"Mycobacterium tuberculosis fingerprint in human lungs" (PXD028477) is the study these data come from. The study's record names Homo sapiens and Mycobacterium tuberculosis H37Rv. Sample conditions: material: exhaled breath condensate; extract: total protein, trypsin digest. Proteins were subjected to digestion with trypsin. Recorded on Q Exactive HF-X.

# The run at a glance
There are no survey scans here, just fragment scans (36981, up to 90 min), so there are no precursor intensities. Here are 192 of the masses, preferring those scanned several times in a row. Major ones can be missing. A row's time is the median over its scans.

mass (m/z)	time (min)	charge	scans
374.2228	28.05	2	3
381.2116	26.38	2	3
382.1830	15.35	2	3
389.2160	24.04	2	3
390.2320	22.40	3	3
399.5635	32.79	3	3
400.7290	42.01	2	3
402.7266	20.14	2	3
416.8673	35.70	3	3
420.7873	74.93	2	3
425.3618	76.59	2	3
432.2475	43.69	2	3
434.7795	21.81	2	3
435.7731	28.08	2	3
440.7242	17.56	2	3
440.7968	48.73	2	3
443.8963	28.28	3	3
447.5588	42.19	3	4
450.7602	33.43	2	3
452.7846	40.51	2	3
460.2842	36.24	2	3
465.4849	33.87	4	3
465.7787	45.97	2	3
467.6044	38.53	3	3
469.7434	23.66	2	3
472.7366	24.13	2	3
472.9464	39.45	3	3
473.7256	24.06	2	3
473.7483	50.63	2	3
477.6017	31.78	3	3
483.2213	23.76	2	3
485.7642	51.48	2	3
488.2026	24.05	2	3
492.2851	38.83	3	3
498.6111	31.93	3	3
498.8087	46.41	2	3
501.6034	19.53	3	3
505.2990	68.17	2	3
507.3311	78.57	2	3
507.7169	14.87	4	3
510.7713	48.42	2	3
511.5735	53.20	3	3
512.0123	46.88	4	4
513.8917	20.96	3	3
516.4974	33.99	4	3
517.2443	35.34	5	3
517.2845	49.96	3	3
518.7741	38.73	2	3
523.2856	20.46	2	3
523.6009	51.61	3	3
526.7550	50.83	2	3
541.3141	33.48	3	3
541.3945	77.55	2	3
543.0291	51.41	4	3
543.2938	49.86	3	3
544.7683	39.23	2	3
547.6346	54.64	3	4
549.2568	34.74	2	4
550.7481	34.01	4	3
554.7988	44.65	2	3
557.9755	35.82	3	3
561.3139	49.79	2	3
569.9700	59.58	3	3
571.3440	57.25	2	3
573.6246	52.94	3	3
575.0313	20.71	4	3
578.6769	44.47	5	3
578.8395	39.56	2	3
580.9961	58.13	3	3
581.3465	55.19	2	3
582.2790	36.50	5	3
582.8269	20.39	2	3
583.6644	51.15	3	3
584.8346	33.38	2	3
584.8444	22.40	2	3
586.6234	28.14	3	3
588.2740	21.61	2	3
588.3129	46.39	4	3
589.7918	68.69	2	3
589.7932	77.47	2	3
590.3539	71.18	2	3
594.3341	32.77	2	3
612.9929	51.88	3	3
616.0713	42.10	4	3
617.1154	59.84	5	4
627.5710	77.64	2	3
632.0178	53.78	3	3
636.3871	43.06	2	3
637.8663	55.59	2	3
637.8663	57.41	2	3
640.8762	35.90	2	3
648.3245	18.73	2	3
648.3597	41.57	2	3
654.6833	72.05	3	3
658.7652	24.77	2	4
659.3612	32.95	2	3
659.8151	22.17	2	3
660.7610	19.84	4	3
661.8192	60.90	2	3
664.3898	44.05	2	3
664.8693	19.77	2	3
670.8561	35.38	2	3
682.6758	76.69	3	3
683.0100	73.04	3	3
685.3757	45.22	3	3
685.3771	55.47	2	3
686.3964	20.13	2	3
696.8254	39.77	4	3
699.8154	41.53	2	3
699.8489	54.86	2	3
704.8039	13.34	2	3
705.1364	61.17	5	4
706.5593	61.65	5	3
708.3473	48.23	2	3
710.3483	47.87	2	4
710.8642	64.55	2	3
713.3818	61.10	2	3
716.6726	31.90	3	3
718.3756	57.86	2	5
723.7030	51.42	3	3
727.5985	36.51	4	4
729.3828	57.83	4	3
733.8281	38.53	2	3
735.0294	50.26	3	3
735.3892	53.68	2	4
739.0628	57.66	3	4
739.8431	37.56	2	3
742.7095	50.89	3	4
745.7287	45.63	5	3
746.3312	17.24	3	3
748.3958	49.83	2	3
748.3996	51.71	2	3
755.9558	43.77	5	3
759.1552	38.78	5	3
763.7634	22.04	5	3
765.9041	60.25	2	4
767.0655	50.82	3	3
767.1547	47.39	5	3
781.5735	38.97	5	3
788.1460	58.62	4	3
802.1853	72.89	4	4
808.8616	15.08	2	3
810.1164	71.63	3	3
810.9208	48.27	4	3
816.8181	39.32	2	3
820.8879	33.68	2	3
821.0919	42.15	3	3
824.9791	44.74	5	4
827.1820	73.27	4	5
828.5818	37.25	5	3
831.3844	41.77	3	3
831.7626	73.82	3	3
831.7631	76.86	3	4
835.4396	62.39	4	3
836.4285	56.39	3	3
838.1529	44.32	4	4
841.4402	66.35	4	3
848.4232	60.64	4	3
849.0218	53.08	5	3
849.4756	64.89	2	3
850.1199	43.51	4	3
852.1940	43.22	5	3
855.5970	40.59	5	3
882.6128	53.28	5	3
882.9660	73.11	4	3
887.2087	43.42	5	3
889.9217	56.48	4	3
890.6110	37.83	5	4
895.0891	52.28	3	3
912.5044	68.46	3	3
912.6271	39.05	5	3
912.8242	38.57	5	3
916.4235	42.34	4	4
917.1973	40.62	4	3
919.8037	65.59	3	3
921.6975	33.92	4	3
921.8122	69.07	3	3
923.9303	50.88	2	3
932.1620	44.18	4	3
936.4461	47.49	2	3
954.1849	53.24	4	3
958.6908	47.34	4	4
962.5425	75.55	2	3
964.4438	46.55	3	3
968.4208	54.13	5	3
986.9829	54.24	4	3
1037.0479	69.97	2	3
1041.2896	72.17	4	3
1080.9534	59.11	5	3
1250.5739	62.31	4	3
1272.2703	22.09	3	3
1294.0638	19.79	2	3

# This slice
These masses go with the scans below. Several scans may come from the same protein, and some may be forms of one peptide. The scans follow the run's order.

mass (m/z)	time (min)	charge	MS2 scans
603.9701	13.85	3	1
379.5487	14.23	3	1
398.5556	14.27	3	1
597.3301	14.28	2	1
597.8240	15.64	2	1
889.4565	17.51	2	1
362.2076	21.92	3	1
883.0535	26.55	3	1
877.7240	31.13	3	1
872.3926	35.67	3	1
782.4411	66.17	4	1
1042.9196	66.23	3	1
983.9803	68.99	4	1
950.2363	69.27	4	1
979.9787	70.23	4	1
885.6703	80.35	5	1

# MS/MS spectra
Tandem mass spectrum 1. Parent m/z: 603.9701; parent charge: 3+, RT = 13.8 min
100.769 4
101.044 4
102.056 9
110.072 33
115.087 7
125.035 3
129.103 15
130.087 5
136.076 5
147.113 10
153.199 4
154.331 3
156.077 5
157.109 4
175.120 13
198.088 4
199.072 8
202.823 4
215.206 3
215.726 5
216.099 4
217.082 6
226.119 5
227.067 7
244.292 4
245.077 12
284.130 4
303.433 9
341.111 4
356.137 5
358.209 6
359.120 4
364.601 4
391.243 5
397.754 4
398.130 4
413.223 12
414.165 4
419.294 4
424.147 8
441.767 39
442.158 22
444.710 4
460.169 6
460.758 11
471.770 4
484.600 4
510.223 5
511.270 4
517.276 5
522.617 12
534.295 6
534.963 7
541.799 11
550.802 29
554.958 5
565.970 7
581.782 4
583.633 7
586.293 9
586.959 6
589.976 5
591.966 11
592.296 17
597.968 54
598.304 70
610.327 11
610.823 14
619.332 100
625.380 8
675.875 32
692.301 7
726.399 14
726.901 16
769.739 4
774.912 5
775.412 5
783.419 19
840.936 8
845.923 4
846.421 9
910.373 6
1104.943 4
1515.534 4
Rank 1: EDNTIHW[Dioxidation]TRPQKPR
Reliability: highly likely
Could also be: n/a
Annotated peaks:
a1 102.056
imm. H 110.072
y1-H2O 157.109
y1 175.120
int(NT-H2O) 198.088
int(NT) 216.099
a2 217.082
int(PQ) 226.119
b2-H2O 227.067
b2 245.077
b3-H2O 341.111
int(HW[Dioxidation]) 356.137
b3 359.120
y6++ 391.243
y7++ 441.767
b4-H2O 442.158
b4 460.169
y11+++ 484.600
y12+++ 522.617
y8-H2O++ 541.799
y8++ 550.802
prec-H2O+++ 597.968
prec-H2O+++ 13C 598.304
y9-H2O++ 610.327
y9-NH3++ 610.823
y9++ 619.332
y5 625.380
y10++ 675.875
b6-H2O 692.301
y11++ 726.399
y11++ 13C 726.901
y12-NH3++ 774.912
y12-NH3++ 13C 775.412
y12++ 783.419
y13++ 840.936
b7-H2O 910.373

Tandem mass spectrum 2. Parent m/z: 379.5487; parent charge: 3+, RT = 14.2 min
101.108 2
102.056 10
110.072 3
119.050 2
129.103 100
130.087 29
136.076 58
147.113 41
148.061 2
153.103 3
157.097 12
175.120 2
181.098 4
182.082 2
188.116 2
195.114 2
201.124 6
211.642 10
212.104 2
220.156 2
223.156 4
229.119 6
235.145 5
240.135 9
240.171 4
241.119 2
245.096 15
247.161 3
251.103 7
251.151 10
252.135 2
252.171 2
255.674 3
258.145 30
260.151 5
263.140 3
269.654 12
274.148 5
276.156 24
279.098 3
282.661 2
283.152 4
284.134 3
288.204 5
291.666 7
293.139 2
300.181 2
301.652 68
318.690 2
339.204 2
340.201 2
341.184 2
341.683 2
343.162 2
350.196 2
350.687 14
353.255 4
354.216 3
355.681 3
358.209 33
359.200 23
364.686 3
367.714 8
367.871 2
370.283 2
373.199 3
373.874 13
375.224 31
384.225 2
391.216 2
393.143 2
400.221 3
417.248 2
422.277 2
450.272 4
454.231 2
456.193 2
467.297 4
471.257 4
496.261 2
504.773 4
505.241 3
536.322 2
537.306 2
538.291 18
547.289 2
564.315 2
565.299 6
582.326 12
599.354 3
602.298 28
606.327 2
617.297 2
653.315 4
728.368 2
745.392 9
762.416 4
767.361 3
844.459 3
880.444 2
Rank 1: KKINDYVEK
Reliability: almost certain
Could also be: n/a
Annotated peaks:
a1 101.108
imm. E 102.056
b2++ 129.103
y1-NH3 130.087
imm. Y 136.076
y1 147.113
y3++ 188.116
int(VE-CO) 201.124
int(VE) 229.119
int(YV-CO) 235.145
b2-NH3 240.171
int(DY-CO) 251.103
y2-H2O 258.145
int(YV) 263.140
y2 276.156
int(DY) 279.098
b5-NH3++ 291.666
b5++ 300.181
int(IND) 343.162
b3-NH3 353.255
b3 370.283
b6-NH3++ 373.199
prec-NH3+++ 373.874
y3 375.224
int(NDY) 393.143
b4-NH3 467.297
int(KIND) 471.257
y8-NH3++ 496.261
y8++ 504.773
y4 538.291
b5-NH3 582.326
b5 599.354
y5 653.315
b6-NH3 745.392
b6 762.416
y6 767.361
b7-NH3 844.459
y7 880.444

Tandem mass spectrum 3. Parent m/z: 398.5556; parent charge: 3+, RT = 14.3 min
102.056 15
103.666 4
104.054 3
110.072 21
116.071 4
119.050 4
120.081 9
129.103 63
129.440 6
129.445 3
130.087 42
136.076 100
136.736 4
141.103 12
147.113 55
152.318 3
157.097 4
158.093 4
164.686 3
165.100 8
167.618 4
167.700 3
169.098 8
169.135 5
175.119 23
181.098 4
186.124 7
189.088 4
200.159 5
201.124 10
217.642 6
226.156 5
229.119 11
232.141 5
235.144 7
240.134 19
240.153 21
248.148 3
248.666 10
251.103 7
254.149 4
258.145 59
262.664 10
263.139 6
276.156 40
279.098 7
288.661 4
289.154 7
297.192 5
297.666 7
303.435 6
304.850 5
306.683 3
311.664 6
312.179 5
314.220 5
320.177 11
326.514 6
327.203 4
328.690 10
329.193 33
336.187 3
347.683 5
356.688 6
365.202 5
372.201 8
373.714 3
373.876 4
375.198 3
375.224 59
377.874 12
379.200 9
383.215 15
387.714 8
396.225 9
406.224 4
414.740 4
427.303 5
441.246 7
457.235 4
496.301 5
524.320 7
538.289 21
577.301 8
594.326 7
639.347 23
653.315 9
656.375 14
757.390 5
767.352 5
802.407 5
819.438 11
Against scan 2, the neutral mass is about 57.02 Da heavier. Recurring here: scan 2's y1, y2, y3, y4, y5 and y6. Shifted by that mass, divided by the ion's charge: that scan's b3 to 427.303, b5 to 656.375, b5++ to 328.690, b6 to 819.438.
Rank 1: K[Carbamidomethyl]KINDYVEK
Reliability: more likely than not
Could also be: n/a
Annotated peaks:
imm. E 102.056
y1-H2O 129.103
y1-NH3 130.087
imm. Y 136.076
y1 147.113
int(VE-CO) 201.124
int(VE) 229.119
int(YV-CO) 235.144
int(DY-CO) 251.103
y2-H2O 258.145
b4-NH3++ 262.664
int(YV) 263.139
y2 276.156
int(DY) 279.098
b2-NH3 297.192
b2 314.220
b5-NH3++ 320.177
b5++ 328.690
y3 375.224
b3 427.303
b4-NH3 524.320
y4 538.289
b5-NH3 639.347
y5 653.315
b5 656.375
y6 767.352
b6-NH3 802.407
b6 819.438

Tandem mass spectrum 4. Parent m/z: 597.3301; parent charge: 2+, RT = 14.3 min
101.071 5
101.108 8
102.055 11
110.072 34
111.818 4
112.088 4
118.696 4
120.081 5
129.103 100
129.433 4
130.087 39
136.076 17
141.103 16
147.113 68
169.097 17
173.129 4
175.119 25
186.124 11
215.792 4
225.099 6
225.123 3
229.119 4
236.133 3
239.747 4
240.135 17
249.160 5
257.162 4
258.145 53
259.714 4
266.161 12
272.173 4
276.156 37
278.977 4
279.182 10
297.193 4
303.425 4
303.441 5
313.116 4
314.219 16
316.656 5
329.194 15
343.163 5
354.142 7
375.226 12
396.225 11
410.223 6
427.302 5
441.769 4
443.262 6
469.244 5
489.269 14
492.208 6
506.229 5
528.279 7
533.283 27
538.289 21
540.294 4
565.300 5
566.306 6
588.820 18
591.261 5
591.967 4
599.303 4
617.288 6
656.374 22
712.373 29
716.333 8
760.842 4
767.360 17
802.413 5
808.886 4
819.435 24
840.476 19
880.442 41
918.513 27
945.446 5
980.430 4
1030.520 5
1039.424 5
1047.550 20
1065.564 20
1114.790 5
Compared with scan 2, the neutral mass is about 57.02 Da heavier. Shared peaks include scan 2's y1, y2, y3, y4, y6 and y7. Moved by the same mass, divided by the ion's charge: scan 2's b3 to 427.302, b5 to 656.374, b6 to 819.435, y8++ to 533.283.
Rank 1: KK[Carbamidomethyl]INDYVEK
Reliability: highly likely
Could also be: n/a
Annotated peaks:
a1 101.108
imm. E 102.055
y1-H2O 129.103
y1-NH3 130.087
imm. Y 136.076
y1 147.113
int(VE) 229.119
y2-H2O 258.145
y2 276.156
b2-NH3 297.193
b2 314.219
int(IND) 343.163
y3 375.226
b6++ 410.223
b3 427.302
int(NDYV) 492.208
int(INDY) 506.229
int(K[Carbamidomethyl]IND) 528.279
y8++ 533.283
y4 538.289
prec-NH3++ 588.820
b5 656.374
y6 767.360
b6-NH3 802.413
b6 819.435
y7 880.442
b7 918.513
b8-NH3 1030.520
b8 1047.550
y8 1065.564

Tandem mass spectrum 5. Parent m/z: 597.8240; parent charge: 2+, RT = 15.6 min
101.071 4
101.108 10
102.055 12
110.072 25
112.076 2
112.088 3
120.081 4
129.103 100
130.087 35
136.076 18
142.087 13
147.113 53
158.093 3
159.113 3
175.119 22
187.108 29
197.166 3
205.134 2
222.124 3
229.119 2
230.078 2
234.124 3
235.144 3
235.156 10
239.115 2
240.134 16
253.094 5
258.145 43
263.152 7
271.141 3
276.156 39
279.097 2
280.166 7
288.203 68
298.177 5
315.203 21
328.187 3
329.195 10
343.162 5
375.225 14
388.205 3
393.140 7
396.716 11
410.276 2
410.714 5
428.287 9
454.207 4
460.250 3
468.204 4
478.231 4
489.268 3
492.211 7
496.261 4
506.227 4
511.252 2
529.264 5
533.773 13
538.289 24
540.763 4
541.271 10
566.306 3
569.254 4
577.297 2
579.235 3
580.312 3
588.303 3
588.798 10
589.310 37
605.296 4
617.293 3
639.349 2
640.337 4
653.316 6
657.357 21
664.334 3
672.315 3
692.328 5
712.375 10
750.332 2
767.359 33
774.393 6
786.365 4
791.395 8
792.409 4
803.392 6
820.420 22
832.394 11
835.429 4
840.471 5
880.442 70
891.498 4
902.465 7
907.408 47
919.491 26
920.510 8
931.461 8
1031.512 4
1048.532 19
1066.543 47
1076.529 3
Against scan 4, the neutral mass is about 0.99 Da heavier. Recurring here: that scan's y1, y2, y3, y4, y6 and y7. Moved by the same mass, divided by the ion's charge: that scan's b2 to 315.203, b3 to 428.287, b5 to 657.357, b6 to 820.420, b6++ to 410.714.
Rank 1: KK[Carboxymethyl]INDYVEK
Reliability: more likely than not
Could also be: n/a
Annotated peaks:
a1 101.108
imm. E 102.055
y1-H2O 129.103
y1-NH3 130.087
imm. Y 136.076
y1 147.113
int(VE) 229.119
int(ND) 230.078
y2-H2O 258.145
b4-NH3++ 263.152
y2 276.156
int(DY) 279.097
b2-NH3 298.177
b2 315.203
int(IND) 343.162
y3 375.225
int(NDY) 393.140
b3-H2O 410.276
b6++ 410.714
b3 428.287
b7++ 460.250
int(NDYV) 492.211
int(INDY) 506.227
int(K[Carboxymethyl]IND) 529.264
y8++ 533.773
y4 538.289
prec-NH3++ 589.310
b5-H2O 639.349
b5-NH3 640.337
y5 653.316
b5 657.357
y6-NH3 750.332
y6 767.359
b6-NH3 803.392
b6 820.420
y7 880.442
a7 891.498
b7-NH3 902.465
b7 919.491
b8-NH3 1031.512
b8 1048.532
y8 1066.543

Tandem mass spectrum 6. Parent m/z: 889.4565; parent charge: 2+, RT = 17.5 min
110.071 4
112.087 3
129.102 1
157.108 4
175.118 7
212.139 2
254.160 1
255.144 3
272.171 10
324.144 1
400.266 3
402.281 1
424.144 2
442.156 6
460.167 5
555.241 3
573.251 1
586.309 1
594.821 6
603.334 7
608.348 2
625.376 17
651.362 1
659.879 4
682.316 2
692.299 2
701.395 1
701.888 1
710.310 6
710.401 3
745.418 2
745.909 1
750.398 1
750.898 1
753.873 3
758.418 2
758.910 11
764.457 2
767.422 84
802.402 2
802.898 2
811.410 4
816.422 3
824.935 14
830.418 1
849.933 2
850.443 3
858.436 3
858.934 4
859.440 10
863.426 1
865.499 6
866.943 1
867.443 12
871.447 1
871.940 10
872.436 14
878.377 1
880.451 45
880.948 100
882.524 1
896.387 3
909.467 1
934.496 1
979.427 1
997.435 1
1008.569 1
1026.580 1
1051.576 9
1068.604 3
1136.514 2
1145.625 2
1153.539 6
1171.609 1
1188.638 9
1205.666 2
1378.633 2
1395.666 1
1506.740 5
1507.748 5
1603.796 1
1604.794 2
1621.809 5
Compared with scan 1, this peptide measures about 31.99 Da lighter. The peaks in common include scan 1's b4, y1 and y5. Moved by the same mass, divided by the ion's charge: that scan's y9++ to 603.334, y10++ to 659.879, y11++ to 710.401, y12++ to 767.422, y13++ to 824.935.
Rank 1: EDNTIHWTRPQKPR
Reliability: almost certain
Could also be: n/a
Annotated peaks:
imm. H 110.071
imm. R-NH3 112.087
y1-H2O 157.108
y1 175.118
y2-H2O 254.160
y2-NH3 255.144
y2 272.171
int(HW) 324.144
y3 400.266
b4-H2O 442.156
b4 460.167
b5-H2O 555.241
b5 573.251
y9-NH3++ 594.821
y9++ 603.334
y5-NH3 608.348
y5 625.376
y10-NH3++ 651.362
y10++ 659.879
a6 682.316
b6-H2O 692.299
y11-H2O++ 701.395
y11-NH3++ 701.888
b6 710.310
y11++ 710.401
b12++ 753.873
y12-H2O++ 758.418
y12-NH3++ 758.910
y6-NH3 764.457
y12++ 767.422
b13++ 802.402
b13++ 13C 802.898
y13-NH3++ 816.422
y13++ 824.935
y7-NH3 865.499
b7-H2O 878.377
prec-H2O++ 880.451
prec-NH3++ 880.948
y7 882.524
b7 896.387
b8-H2O 979.427
b8 997.435
y8-NH3 1051.576
y8 1068.604
b9-NH3 1136.514
b9 1153.539
y9-NH3 1188.638
y9 1205.666
b12 1506.740
b12 13C 1507.748
b13 1603.796
b13 13C 1604.794

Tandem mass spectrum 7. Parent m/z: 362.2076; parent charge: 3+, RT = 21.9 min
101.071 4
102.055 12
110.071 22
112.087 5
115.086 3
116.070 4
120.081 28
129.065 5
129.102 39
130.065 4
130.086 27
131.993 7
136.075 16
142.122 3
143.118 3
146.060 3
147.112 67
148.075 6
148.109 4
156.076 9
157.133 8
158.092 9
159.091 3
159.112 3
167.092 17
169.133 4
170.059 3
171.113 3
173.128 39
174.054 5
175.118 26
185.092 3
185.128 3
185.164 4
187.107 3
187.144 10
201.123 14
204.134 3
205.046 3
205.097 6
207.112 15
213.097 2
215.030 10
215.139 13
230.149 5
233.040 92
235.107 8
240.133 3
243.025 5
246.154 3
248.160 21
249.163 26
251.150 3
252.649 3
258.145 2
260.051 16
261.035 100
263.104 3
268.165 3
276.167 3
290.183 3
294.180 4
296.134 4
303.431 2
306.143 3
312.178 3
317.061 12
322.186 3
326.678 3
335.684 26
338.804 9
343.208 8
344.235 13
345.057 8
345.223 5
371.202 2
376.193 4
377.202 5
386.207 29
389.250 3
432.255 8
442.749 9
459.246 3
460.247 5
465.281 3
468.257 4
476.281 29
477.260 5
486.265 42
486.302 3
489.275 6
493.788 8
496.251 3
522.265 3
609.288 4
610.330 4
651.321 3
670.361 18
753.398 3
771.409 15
Rank 1: ISLTH[Carbamidomethyl]SLTR
Reliability: highly likely
Could also be: n/a
Annotated peaks:
imm. H 110.071
imm. R-NH3 112.087
y1-NH3 158.092
a2 173.128
y1 175.118
b2 201.123
y2 276.167
y5-H2O++ 326.678
y5++ 335.684
y6-H2O++ 377.202
y6++ 386.207
y3 389.250
y7++ 442.749
y4 476.281
y8-H2O++ 477.260
y8++ 486.265
int(SLTH[Carbamidomethyl]) 496.251
y5 670.361
y6-H2O 753.398
y6 771.409

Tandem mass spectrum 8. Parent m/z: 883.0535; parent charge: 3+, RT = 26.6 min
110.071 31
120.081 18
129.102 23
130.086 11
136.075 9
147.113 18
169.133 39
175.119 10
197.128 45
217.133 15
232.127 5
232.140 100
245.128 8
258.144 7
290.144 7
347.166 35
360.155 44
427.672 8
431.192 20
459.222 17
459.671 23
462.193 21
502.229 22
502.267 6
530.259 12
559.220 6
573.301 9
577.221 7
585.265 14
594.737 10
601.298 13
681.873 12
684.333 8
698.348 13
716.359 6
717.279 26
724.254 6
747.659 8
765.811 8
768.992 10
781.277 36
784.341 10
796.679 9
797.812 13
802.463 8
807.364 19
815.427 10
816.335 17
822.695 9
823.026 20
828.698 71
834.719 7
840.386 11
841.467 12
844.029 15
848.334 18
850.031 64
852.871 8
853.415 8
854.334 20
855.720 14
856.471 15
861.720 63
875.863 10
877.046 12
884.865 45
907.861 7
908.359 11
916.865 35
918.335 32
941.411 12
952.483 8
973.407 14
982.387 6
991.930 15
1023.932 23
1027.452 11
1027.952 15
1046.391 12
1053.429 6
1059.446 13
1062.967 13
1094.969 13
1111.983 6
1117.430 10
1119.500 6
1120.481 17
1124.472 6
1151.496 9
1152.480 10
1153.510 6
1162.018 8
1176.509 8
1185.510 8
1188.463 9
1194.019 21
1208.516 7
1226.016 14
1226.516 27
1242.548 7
Rank 1: VPFDAATLHTSTAM[Oxidation]AAQHGM[Oxidation]DDDGR
Reliability: almost certain
Could also be: n/a
Annotated peaks:
imm. H 110.071
imm. F 120.081
a2 169.133
y1 175.119
b2 197.128
int(PF-CO) 217.133
y2 232.140
int(PF) 245.128
y3 347.166
int(PFD) 360.155
y8-CH4SO++ 427.672
int(PFDA) 431.192
b4 459.222
y8++ 459.671
y4 462.193
int(PFDAA) 502.229
a5 502.267
b5 530.259
y10++ 559.220
a6 573.301
y5 577.221
y11++ 594.737
b6 601.298
b7-H2O 684.333
y7-CH4SO 717.279
y6 724.254
y15-CH4SO++ 765.811
y7 781.277
y15++ 797.812
b8 815.427
y16-CH4SO++ 816.335
y16++ 848.334
y24+++ 850.031
y8-CH4SO 854.334
prec-CH4SO+++ 861.720
prec-H2O+++ 877.046
y17-CH4SO++ 884.865
y17-H2O++ 907.861
y17-NH3++ 908.359
y17++ 916.865
y8 918.335
y18-CH4SO++ 941.411
b9 952.483
y18++ 973.407
y19-CH4SO++ 991.930
y19++ 1023.932
b20-NH3++ 1027.452
b20-NH3++ 13C 1027.952
y9 1046.391
y10-CH4SO 1053.429
y20++ 1059.446
y21-CH4SO++ 1062.967
y21++ 1094.969
y10 1117.430
y22-CH4SO++ 1120.481
y11-CH4SO 1124.472
y22++ 1152.480
y11 1188.463
y23-CH4SO++ 1194.019
b23++ 1208.516
y23++ 1226.016
y23++ 13C 1226.516

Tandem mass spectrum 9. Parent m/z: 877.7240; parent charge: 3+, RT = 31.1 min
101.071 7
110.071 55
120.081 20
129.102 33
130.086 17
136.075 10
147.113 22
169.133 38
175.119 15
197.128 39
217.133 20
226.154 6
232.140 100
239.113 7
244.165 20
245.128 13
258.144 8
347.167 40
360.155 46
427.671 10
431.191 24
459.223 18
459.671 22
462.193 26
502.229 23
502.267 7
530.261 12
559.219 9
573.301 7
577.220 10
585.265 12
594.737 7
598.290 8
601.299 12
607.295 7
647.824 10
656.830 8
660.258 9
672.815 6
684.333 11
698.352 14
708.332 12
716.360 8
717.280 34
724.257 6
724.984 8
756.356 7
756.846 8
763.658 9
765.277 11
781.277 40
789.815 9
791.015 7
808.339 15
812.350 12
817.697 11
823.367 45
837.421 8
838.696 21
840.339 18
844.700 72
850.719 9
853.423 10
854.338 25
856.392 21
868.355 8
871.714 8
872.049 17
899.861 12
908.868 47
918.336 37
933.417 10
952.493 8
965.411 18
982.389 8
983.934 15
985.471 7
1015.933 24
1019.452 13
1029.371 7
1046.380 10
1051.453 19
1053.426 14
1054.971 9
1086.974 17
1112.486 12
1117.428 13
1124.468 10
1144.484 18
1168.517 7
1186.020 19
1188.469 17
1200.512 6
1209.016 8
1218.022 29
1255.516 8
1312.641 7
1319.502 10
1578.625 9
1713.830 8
Relative to scan 8, the neutral mass is about 15.99 Da lighter. Shared peaks include scan 8's y6, y7, y8, y8++, y10, y10++, y11 and y11++. Shifted by that mass, divided by the ion's charge: scan 8's b23++ to 1200.512, y15++ to 789.815, y16++ to 840.339, y17++ to 908.868, y18++ to 965.411.
Rank 1: VPFDAATLHTSTAMAAQHGM[Oxidation]DDDGR
Reliability: almost certain
Could also be: n/a
Annotated peaks:
imm. Q 101.071
imm. H 110.071
imm. F 120.081
a2 169.133
y1 175.119
b2 197.128
int(PF-CO) 217.133
y2 232.140
int(HT) 239.113
int(PF) 245.128
y3 347.167
int(PFD) 360.155
y8-CH4SO++ 427.671
int(PFDA) 431.191
b4 459.223
y8++ 459.671
y4 462.193
int(PFDAA) 502.229
a5 502.267
b5 530.261
y10++ 559.219
a6 573.301
y5 577.220
y11++ 594.737
b6 601.299
b13-H2O++ 647.824
b13++ 656.830
y12++ 660.258
b7-H2O 684.333
y7-CH4SO 717.280
y6 724.257
y7 781.277
y15++ 789.815
y16-CH4SO++ 808.339
y23+++ 812.350
y16++ 840.339
y24+++ 844.700
y8-CH4SO 854.338
prec-CH4SO+++ 856.392
prec-H2O+++ 871.714
prec-NH3+++ 872.049
y17-H2O++ 899.861
y17++ 908.868
y8 918.336
y18-CH4SO++ 933.417
b9 952.493
y18++ 965.411
y9-CH4SO 982.389
y19-CH4SO++ 983.934
y19++ 1015.933
b20-NH3++ 1019.452
y9-NH3 1029.371
y20++ 1051.453
y10-CH4SO 1053.426
y21-CH4SO++ 1054.971
y21++ 1086.974
y22-CH4SO++ 1112.486
y10 1117.428
y11-CH4SO 1124.468
y22++ 1144.484
y23-CH4SO++ 1186.020
y11 1188.469
b23++ 1200.512
y23-H2O++ 1209.016
y23++ 1218.022
y12-CH4SO 1255.516
b13 1312.641
y12 1319.502
y15 1578.625
b17 1713.830

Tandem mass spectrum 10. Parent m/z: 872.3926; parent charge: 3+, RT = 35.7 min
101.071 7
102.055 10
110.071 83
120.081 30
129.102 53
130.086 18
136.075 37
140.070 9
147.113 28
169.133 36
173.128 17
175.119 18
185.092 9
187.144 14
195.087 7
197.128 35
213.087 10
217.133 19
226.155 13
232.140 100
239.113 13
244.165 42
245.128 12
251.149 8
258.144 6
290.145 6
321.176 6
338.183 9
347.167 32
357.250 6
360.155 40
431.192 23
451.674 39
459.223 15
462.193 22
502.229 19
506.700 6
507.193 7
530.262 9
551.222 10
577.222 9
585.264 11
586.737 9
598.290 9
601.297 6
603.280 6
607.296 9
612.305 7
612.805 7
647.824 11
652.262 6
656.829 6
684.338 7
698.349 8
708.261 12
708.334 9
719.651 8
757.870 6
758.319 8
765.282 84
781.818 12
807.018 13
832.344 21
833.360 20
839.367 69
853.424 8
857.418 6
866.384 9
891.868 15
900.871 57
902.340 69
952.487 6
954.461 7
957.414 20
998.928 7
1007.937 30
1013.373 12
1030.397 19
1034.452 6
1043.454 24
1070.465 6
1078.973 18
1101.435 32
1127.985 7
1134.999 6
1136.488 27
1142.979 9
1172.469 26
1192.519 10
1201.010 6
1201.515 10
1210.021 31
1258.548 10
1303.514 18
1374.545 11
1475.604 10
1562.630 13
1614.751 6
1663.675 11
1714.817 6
Against scan 9, the neutral mass is about 15.99 Da lighter. Recurring here: scan 9's b6, b9, b13++, y1, y2, y3, y4 and y5. Shifted by that mass, divided by the ion's charge: that scan's b23++ to 1192.519, y6 to 708.261, y7 to 765.282, y8 to 902.340, y8++ to 451.674.
Rank 1: VPFDAATLHTSTAMAAQHGMDDDGR
Reliability: almost certain
Could also be: n/a
Annotated peaks:
imm. Q 101.071
imm. H 110.071
imm. F 120.081
a2 169.133
y1 175.119
int(HG) 195.087
b2 197.128
int(PF-CO) 217.133
y2 232.140
int(HT) 239.113
int(PF) 245.128
int(LH) 251.149
y3 347.167
int(PFD) 360.155
int(PFDA) 431.192
y8++ 451.674
b4 459.223
y4 462.193
int(PFDAA) 502.229
y9-H2O++ 506.700
y9-NH3++ 507.193
b5 530.262
y10++ 551.222
y5 577.222
y11++ 586.737
b6 601.297
int(PFDAAT) 603.280
b12-H2O++ 612.305
b12-H2O++ 13C 612.805
b13-H2O++ 647.824
y12++ 652.262
b13++ 656.829
b7-H2O 684.338
y6 708.261
b15++ 757.870
y7 765.282
y15++ 781.818
y23+++ 807.018
y16++ 832.344
y24+++ 839.367
b17++ 857.418
prec-H2O+++ 866.384
y17-H2O++ 891.868
y17++ 900.871
y8 902.340
b9 952.487
b19++ 954.461
y18++ 957.414
y19-H2O++ 998.928
y19++ 1007.937
y9-NH3 1013.373
y9 1030.397
y20-H2O++ 1034.452
y20++ 1043.454
y21-NH3++ 1070.465
y21++ 1078.973
y10 1101.435
b22++ 1134.999
y22++ 1136.488
y11 1172.469
b23++ 1192.519
y23-H2O++ 1201.010
y23-NH3++ 1201.515
y23++ 1210.021
y24++ 1258.548
y12 1303.514
y13 1374.545
y14 1475.604
y15 1562.630
y16 1663.675

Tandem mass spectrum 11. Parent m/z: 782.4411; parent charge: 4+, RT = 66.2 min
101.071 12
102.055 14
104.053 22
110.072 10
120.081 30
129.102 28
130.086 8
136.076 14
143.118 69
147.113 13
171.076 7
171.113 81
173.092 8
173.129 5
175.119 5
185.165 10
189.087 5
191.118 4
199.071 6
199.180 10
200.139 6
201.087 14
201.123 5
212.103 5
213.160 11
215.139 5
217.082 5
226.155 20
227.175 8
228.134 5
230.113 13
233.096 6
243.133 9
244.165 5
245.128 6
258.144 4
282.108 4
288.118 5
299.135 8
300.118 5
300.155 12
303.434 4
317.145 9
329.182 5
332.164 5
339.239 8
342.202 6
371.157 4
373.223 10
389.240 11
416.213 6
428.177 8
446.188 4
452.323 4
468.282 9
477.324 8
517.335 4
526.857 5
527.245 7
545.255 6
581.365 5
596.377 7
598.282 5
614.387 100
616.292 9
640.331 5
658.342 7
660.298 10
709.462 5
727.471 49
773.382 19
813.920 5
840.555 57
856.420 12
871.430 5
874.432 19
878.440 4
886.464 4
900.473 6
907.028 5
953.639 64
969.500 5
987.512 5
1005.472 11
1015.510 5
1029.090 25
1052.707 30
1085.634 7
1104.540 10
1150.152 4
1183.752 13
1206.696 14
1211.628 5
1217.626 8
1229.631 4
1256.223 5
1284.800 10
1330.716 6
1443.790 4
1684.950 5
Rank 1: VAESTQVLELPFKGDDITMVLILPKLEK
Reliability: almost certain
Could also be: n/a
Annotated peaks:
imm. Q 101.071
imm. E 102.055
imm. M 104.053
imm. F 120.081
y1-H2O 129.102
y1-NH3 130.086
a2 143.118
y1 147.113
int(ST-H2O) 171.076
b2 171.113
int(AE-CO) 173.092
int(VL-CO) 185.165
int(ST) 189.087
int(ES-H2O) 199.071
int(LI-CO) 199.180
int(QV-CO) 200.139
int(AE) 201.087
int(TQ-H2O) 212.103
int(VL) 213.160
int(IT) 215.139
int(ES) 217.082
int(PK) 226.155
int(LI) 227.175
int(QV) 228.134
int(TQ) 230.113
int(TM) 233.096
int(LE) 243.133
int(PF) 245.128
y2-H2O 258.144
int(AES) 288.118
int(STQ-H2O) 299.135
b3 300.155
int(STQ) 317.145
int(TQV) 329.182
int(TMV) 332.164
int(LPK) 339.239
int(VLE) 342.202
int(PFK) 373.223
y3 389.240
int(STQV) 416.213
int(ESTQ) 446.188
int(ILPK) 452.323
int(PKLE) 468.282
y8++ 477.324
y4 517.335
y9++ 526.857
y5-H2O 596.377
b6-H2O 598.282
y5 614.387
b6 616.292
int(PFKGDD) 660.298
y6-H2O 709.462
y6 727.471
y7 840.555
y16++ 907.028
y8 953.639
y18++ 1029.090
y9 1052.707
y19++ 1085.634
y20++ 1150.152
y10 1183.752
y21++ 1206.696
y22++ 1256.223
y11 1284.800
y15 1684.950

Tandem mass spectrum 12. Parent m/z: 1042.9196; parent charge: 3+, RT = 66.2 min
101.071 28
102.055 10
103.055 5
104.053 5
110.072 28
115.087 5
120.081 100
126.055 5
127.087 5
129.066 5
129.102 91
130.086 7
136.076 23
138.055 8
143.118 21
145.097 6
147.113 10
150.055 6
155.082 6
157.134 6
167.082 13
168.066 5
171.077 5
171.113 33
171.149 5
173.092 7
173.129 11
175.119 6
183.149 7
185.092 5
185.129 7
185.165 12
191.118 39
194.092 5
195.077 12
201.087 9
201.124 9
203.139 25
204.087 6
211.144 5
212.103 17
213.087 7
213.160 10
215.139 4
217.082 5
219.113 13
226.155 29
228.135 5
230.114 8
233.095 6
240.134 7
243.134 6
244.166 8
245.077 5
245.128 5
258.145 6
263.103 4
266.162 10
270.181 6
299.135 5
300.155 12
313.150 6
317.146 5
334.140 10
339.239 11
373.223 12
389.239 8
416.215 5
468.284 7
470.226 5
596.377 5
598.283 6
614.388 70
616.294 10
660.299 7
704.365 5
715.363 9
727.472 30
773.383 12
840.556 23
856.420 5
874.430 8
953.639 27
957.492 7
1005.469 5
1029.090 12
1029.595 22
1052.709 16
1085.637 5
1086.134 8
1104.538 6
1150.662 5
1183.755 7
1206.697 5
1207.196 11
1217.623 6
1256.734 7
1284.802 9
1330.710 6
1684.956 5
The same neutral mass as scan 11, in a different charge state and at about the same time. The peaks in common include scan 11's y8, y9, y10, y11, y15, y18++, y19++ and y21++.
Rank 1: VAESTQVLELPFKGDDITMVLILPKLEK
Reliability: almost certain
Could also be: n/a
Annotated peaks:
imm. Q 101.071
imm. E 102.055
imm. M 104.053
imm. F 120.081
y1-H2O 129.102
y1-NH3 130.086
a2 143.118
y1 147.113
b2 171.113
y2-H2O 258.145
int(STQ-H2O) 299.135
b3 300.155
int(STQ) 317.146
int(LPK) 339.239
int(PFK) 373.223
y3 389.239
int(STQV) 416.215
int(PKLE) 468.284
b5-H2O 470.226
y5-H2O 596.377
b6-H2O 598.283
y5 614.388
b6 616.294
int(PFKGDD) 660.299
b7 715.363
y6 727.472
y7 840.556
y8 953.639
b9 957.492
y18++ 1029.090
y18++ 13C 1029.595
y9 1052.709
y19++ 1085.637
y19++ 13C 1086.134
y10 1183.755
y21++ 1206.697
y21++ 13C 1207.196
y11 1284.802
y15 1684.956

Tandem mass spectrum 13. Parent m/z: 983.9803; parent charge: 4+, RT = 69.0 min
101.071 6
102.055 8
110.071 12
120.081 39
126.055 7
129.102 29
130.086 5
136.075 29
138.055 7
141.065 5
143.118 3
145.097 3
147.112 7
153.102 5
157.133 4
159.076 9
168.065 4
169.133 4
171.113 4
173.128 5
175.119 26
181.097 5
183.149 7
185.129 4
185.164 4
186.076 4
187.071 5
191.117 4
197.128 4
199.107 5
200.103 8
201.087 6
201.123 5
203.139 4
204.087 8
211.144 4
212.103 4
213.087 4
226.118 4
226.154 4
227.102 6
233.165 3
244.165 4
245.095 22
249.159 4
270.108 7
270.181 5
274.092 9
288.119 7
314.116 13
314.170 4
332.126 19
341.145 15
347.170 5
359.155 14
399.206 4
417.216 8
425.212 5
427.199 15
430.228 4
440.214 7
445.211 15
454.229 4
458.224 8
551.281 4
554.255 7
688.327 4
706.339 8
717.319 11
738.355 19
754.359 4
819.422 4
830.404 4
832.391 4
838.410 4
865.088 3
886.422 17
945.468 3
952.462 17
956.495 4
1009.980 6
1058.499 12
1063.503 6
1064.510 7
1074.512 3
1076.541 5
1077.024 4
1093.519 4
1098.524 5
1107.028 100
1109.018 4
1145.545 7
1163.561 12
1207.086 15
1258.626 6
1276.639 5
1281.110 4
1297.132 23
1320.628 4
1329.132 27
Rank 1: GTEAVGSTFLEAIPM[Oxidation]SLPPDVEFNRPFLC[Cysteinyl]ILYDR
Reliability: less likely
Could also be: n/a
Annotated peaks:
imm. E 102.055
imm. F 120.081
imm. Y 136.075
b2-H2O 141.065
int(AV-CO) 143.118
int(AI-CO) 157.133
b2 159.076
int(AV) 171.113
int(SL-CO) 173.128
y1 175.119
int(IP-CO) 183.149
int(AI) 185.129
int(EA) 201.087
int(SL) 201.123
int(IP) 211.144
int(PD) 213.087
int(PM[Oxidation]) 245.095
b3-H2O 270.108
b3 288.119
int(PM[Oxidation]S-H2O) 314.116
int(LEA) 314.170
int(PM[Oxidation]S) 332.126
b4-H2O 341.145
b4 359.155
a5 430.228
b5-H2O 440.214
int(IPM[Oxidation]S) 445.211
b5 458.224
y17+++ 738.355
y12++ 838.410
y21+++ 886.422
b10-H2O 945.468
y14++ 952.462
y15++ 1009.980
y16++ 1058.499
b11-H2O 1074.512
y17-NH3++ 1098.524
y17++ 1107.028
b12-H2O 1145.545
b12 1163.561
y19++ 1207.086
b13-H2O 1258.626
b13 1276.639
y21-CH4SO++ 1297.132
y21-NH3++ 1320.628
y21++ 1329.132

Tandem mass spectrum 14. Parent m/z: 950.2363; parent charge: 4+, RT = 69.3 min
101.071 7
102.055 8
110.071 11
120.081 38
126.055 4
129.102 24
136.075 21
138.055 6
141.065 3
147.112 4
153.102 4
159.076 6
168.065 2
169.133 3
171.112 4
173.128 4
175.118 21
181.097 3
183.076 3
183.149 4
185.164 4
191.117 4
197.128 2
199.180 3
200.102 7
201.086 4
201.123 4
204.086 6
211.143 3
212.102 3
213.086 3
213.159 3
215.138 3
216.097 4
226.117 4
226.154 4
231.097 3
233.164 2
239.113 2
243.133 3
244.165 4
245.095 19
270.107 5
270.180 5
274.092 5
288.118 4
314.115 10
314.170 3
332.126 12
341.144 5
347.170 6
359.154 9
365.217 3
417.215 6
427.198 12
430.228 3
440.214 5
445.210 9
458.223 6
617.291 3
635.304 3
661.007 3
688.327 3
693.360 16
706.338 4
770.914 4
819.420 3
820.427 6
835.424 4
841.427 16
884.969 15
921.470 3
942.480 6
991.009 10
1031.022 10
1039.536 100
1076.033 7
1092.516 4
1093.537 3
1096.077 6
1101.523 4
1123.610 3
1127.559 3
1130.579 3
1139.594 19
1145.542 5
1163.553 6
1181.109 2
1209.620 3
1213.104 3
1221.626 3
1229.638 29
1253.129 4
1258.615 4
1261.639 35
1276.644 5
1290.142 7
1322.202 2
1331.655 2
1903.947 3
Rank 1: GTEAVGSTFLEAIPMSLPPDVEFNRPFLCILYDR
Reliability: highly likely
Could also be: n/a
Annotated peaks:
imm. E 102.055
imm. F 120.081
imm. Y 136.075
b2-H2O 141.065
b2 159.076
y1 175.118
b3-H2O 270.107
b3 288.118
int(LEA) 314.170
b4-H2O 341.144
b4 359.154
a5 430.228
b5-H2O 440.214
b5 458.223
y21+++ 841.427
b11 1092.516
y9 1139.594
b12-H2O 1145.542
b12 1163.553
y20++ 1213.104
y21-NH3++ 1253.129
b13-H2O 1258.615
y21++ 1261.639
b13 1276.644

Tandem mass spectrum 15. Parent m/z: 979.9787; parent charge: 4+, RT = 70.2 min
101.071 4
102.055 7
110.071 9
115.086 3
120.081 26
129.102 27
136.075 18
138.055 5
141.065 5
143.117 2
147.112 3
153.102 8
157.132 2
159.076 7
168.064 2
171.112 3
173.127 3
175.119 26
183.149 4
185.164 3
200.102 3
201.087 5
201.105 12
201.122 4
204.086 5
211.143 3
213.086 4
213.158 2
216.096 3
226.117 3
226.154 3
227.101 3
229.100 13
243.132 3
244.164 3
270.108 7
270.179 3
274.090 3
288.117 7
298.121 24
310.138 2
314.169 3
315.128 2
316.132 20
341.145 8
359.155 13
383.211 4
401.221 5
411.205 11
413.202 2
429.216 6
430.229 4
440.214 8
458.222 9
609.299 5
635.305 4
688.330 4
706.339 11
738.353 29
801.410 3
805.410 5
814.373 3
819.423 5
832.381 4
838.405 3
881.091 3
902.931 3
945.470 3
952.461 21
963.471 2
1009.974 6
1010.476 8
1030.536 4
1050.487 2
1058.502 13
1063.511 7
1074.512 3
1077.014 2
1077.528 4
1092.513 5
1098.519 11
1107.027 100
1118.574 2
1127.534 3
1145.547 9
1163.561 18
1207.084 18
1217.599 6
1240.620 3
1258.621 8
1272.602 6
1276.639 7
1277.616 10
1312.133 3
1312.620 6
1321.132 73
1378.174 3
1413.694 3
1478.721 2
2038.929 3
Against scan 14, the neutral mass is about 118.97 Da heavier. The peaks in common include that scan's b2, b3, b4, b5, b11, b12, b13 and y1. Moved by the same mass, divided by the ion's charge: that scan's y20++ to 1272.602, y21++ to 1321.132, y21+++ to 881.091.
Rank 1: GTEAVGSTFLEAIPMSLPPDVEFNRPFLC[Cysteinyl]ILYDR
Reliability: more likely than not
Could also be: n/a
Annotated peaks:
imm. E 102.055
imm. F 120.081
imm. Y 136.075
b2-H2O 141.065
int(AV-CO) 143.117
b2 159.076
int(AV) 171.112
int(SL-CO) 173.127
y1 175.119
int(IP-CO) 183.149
int(EA) 201.087
int(PM-CO) 201.105
int(SL) 201.122
int(IP) 211.143
int(PD) 213.086
int(PM) 229.100
int(LE) 243.132
b3-H2O 270.108
b3 288.117
int(PMS-H2O) 298.121
int(PPD) 310.138
int(LEA) 314.169
int(PMS) 316.132
b4-H2O 341.145
b4 359.155
int(IPMS) 429.216
a5 430.229
b5-H2O 440.214
b5 458.222
y14+++ 635.305
y17+++ 738.353
b9-H2O 832.381
y12++ 838.405
y21+++ 881.091
y13++ 902.931
b10-H2O 945.470
y14++ 952.461
b10 963.471
y15++ 1009.974
y15++ 13C 1010.476
y16++ 1058.502
b11-H2O 1074.512
b11 1092.513
y17-NH3++ 1098.519
y17++ 1107.027
b12-H2O 1145.547
b12 1163.561
y19++ 1207.084
y20++ 1272.602
b13 1276.639
y21-H2O++ 1312.133
y21-NH3++ 1312.620
y21++ 1321.132

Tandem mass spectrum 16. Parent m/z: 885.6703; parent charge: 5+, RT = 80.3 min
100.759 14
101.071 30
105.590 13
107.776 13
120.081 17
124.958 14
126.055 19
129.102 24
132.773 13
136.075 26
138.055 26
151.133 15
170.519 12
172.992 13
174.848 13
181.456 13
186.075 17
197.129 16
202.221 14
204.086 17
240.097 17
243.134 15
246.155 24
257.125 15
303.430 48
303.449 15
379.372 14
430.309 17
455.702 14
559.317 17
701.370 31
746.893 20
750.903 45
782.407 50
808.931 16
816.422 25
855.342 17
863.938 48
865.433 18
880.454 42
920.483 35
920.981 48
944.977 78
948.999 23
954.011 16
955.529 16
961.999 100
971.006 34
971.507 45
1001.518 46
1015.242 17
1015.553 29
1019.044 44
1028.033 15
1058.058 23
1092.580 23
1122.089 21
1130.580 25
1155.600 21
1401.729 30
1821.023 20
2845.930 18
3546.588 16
Rank 1: YIFHSFIERLWAYLTIQQLLEQMVSALDAEKQALEAR
Reliability: highly likely
Could also be: n/a
Annotated peaks:
imm. Q 101.071
imm. F 120.081
imm. Y 136.075
int(IE) 243.134
y2 246.155
int(QQ) 257.125
y5 559.317
y13++ 701.370
b11++ 746.893
y14++ 750.903
b12++ 782.407
y15++ 816.422
b13++ 863.938
y16++ 880.454
b14++ 920.483
b14++ 13C 920.981
y17++ 944.977
b15-H2O++ 961.999
b15++ 971.006
b15++ 13C 971.507
y18++ 1001.518
y9 1015.553
b16-NH3++ 1019.044
y19++ 1058.058
y20++ 1122.089
y10 1130.580
b18++ 1155.600
y13 1401.729

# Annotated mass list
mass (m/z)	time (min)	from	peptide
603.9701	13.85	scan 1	EDNTIHW[Dioxidation]TRPQKPR
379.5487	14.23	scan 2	KKINDYVEK
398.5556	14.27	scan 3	K[Carbamidomethyl]KINDYVEK (uncertain)
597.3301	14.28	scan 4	KK[Carbamidomethyl]INDYVEK
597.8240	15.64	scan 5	KK[Carboxymethyl]INDYVEK (uncertain)
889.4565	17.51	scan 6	EDNTIHWTRPQKPR
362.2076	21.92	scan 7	ISLTH[Carbamidomethyl]SLTR
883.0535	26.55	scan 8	VPFDAATLHTSTAM[Oxidation]AAQHGM[Oxidation]DDDGR
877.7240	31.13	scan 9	VPFDAATLHTSTAMAAQHGM[Oxidation]DDDGR
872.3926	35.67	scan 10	VPFDAATLHTSTAMAAQHGMDDDGR
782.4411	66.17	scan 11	VAESTQVLELPFKGDDITMVLILPKLEK
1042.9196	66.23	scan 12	VAESTQVLELPFKGDDITMVLILPKLEK
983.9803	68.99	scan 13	GTEAVGSTFLEAIPM[Oxidation]SLPPDVEFNRPFLC[Cysteinyl]ILYDR (only a guess)
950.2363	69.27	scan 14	GTEAVGSTFLEAIPMSLPPDVEFNRPFLCILYDR
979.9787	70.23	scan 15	GTEAVGSTFLEAIPMSLPPDVEFNRPFLC[Cysteinyl]ILYDR (uncertain)
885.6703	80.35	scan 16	YIFHSFIERLWAYLTIQQLLEQMVSALDAEKQALEAR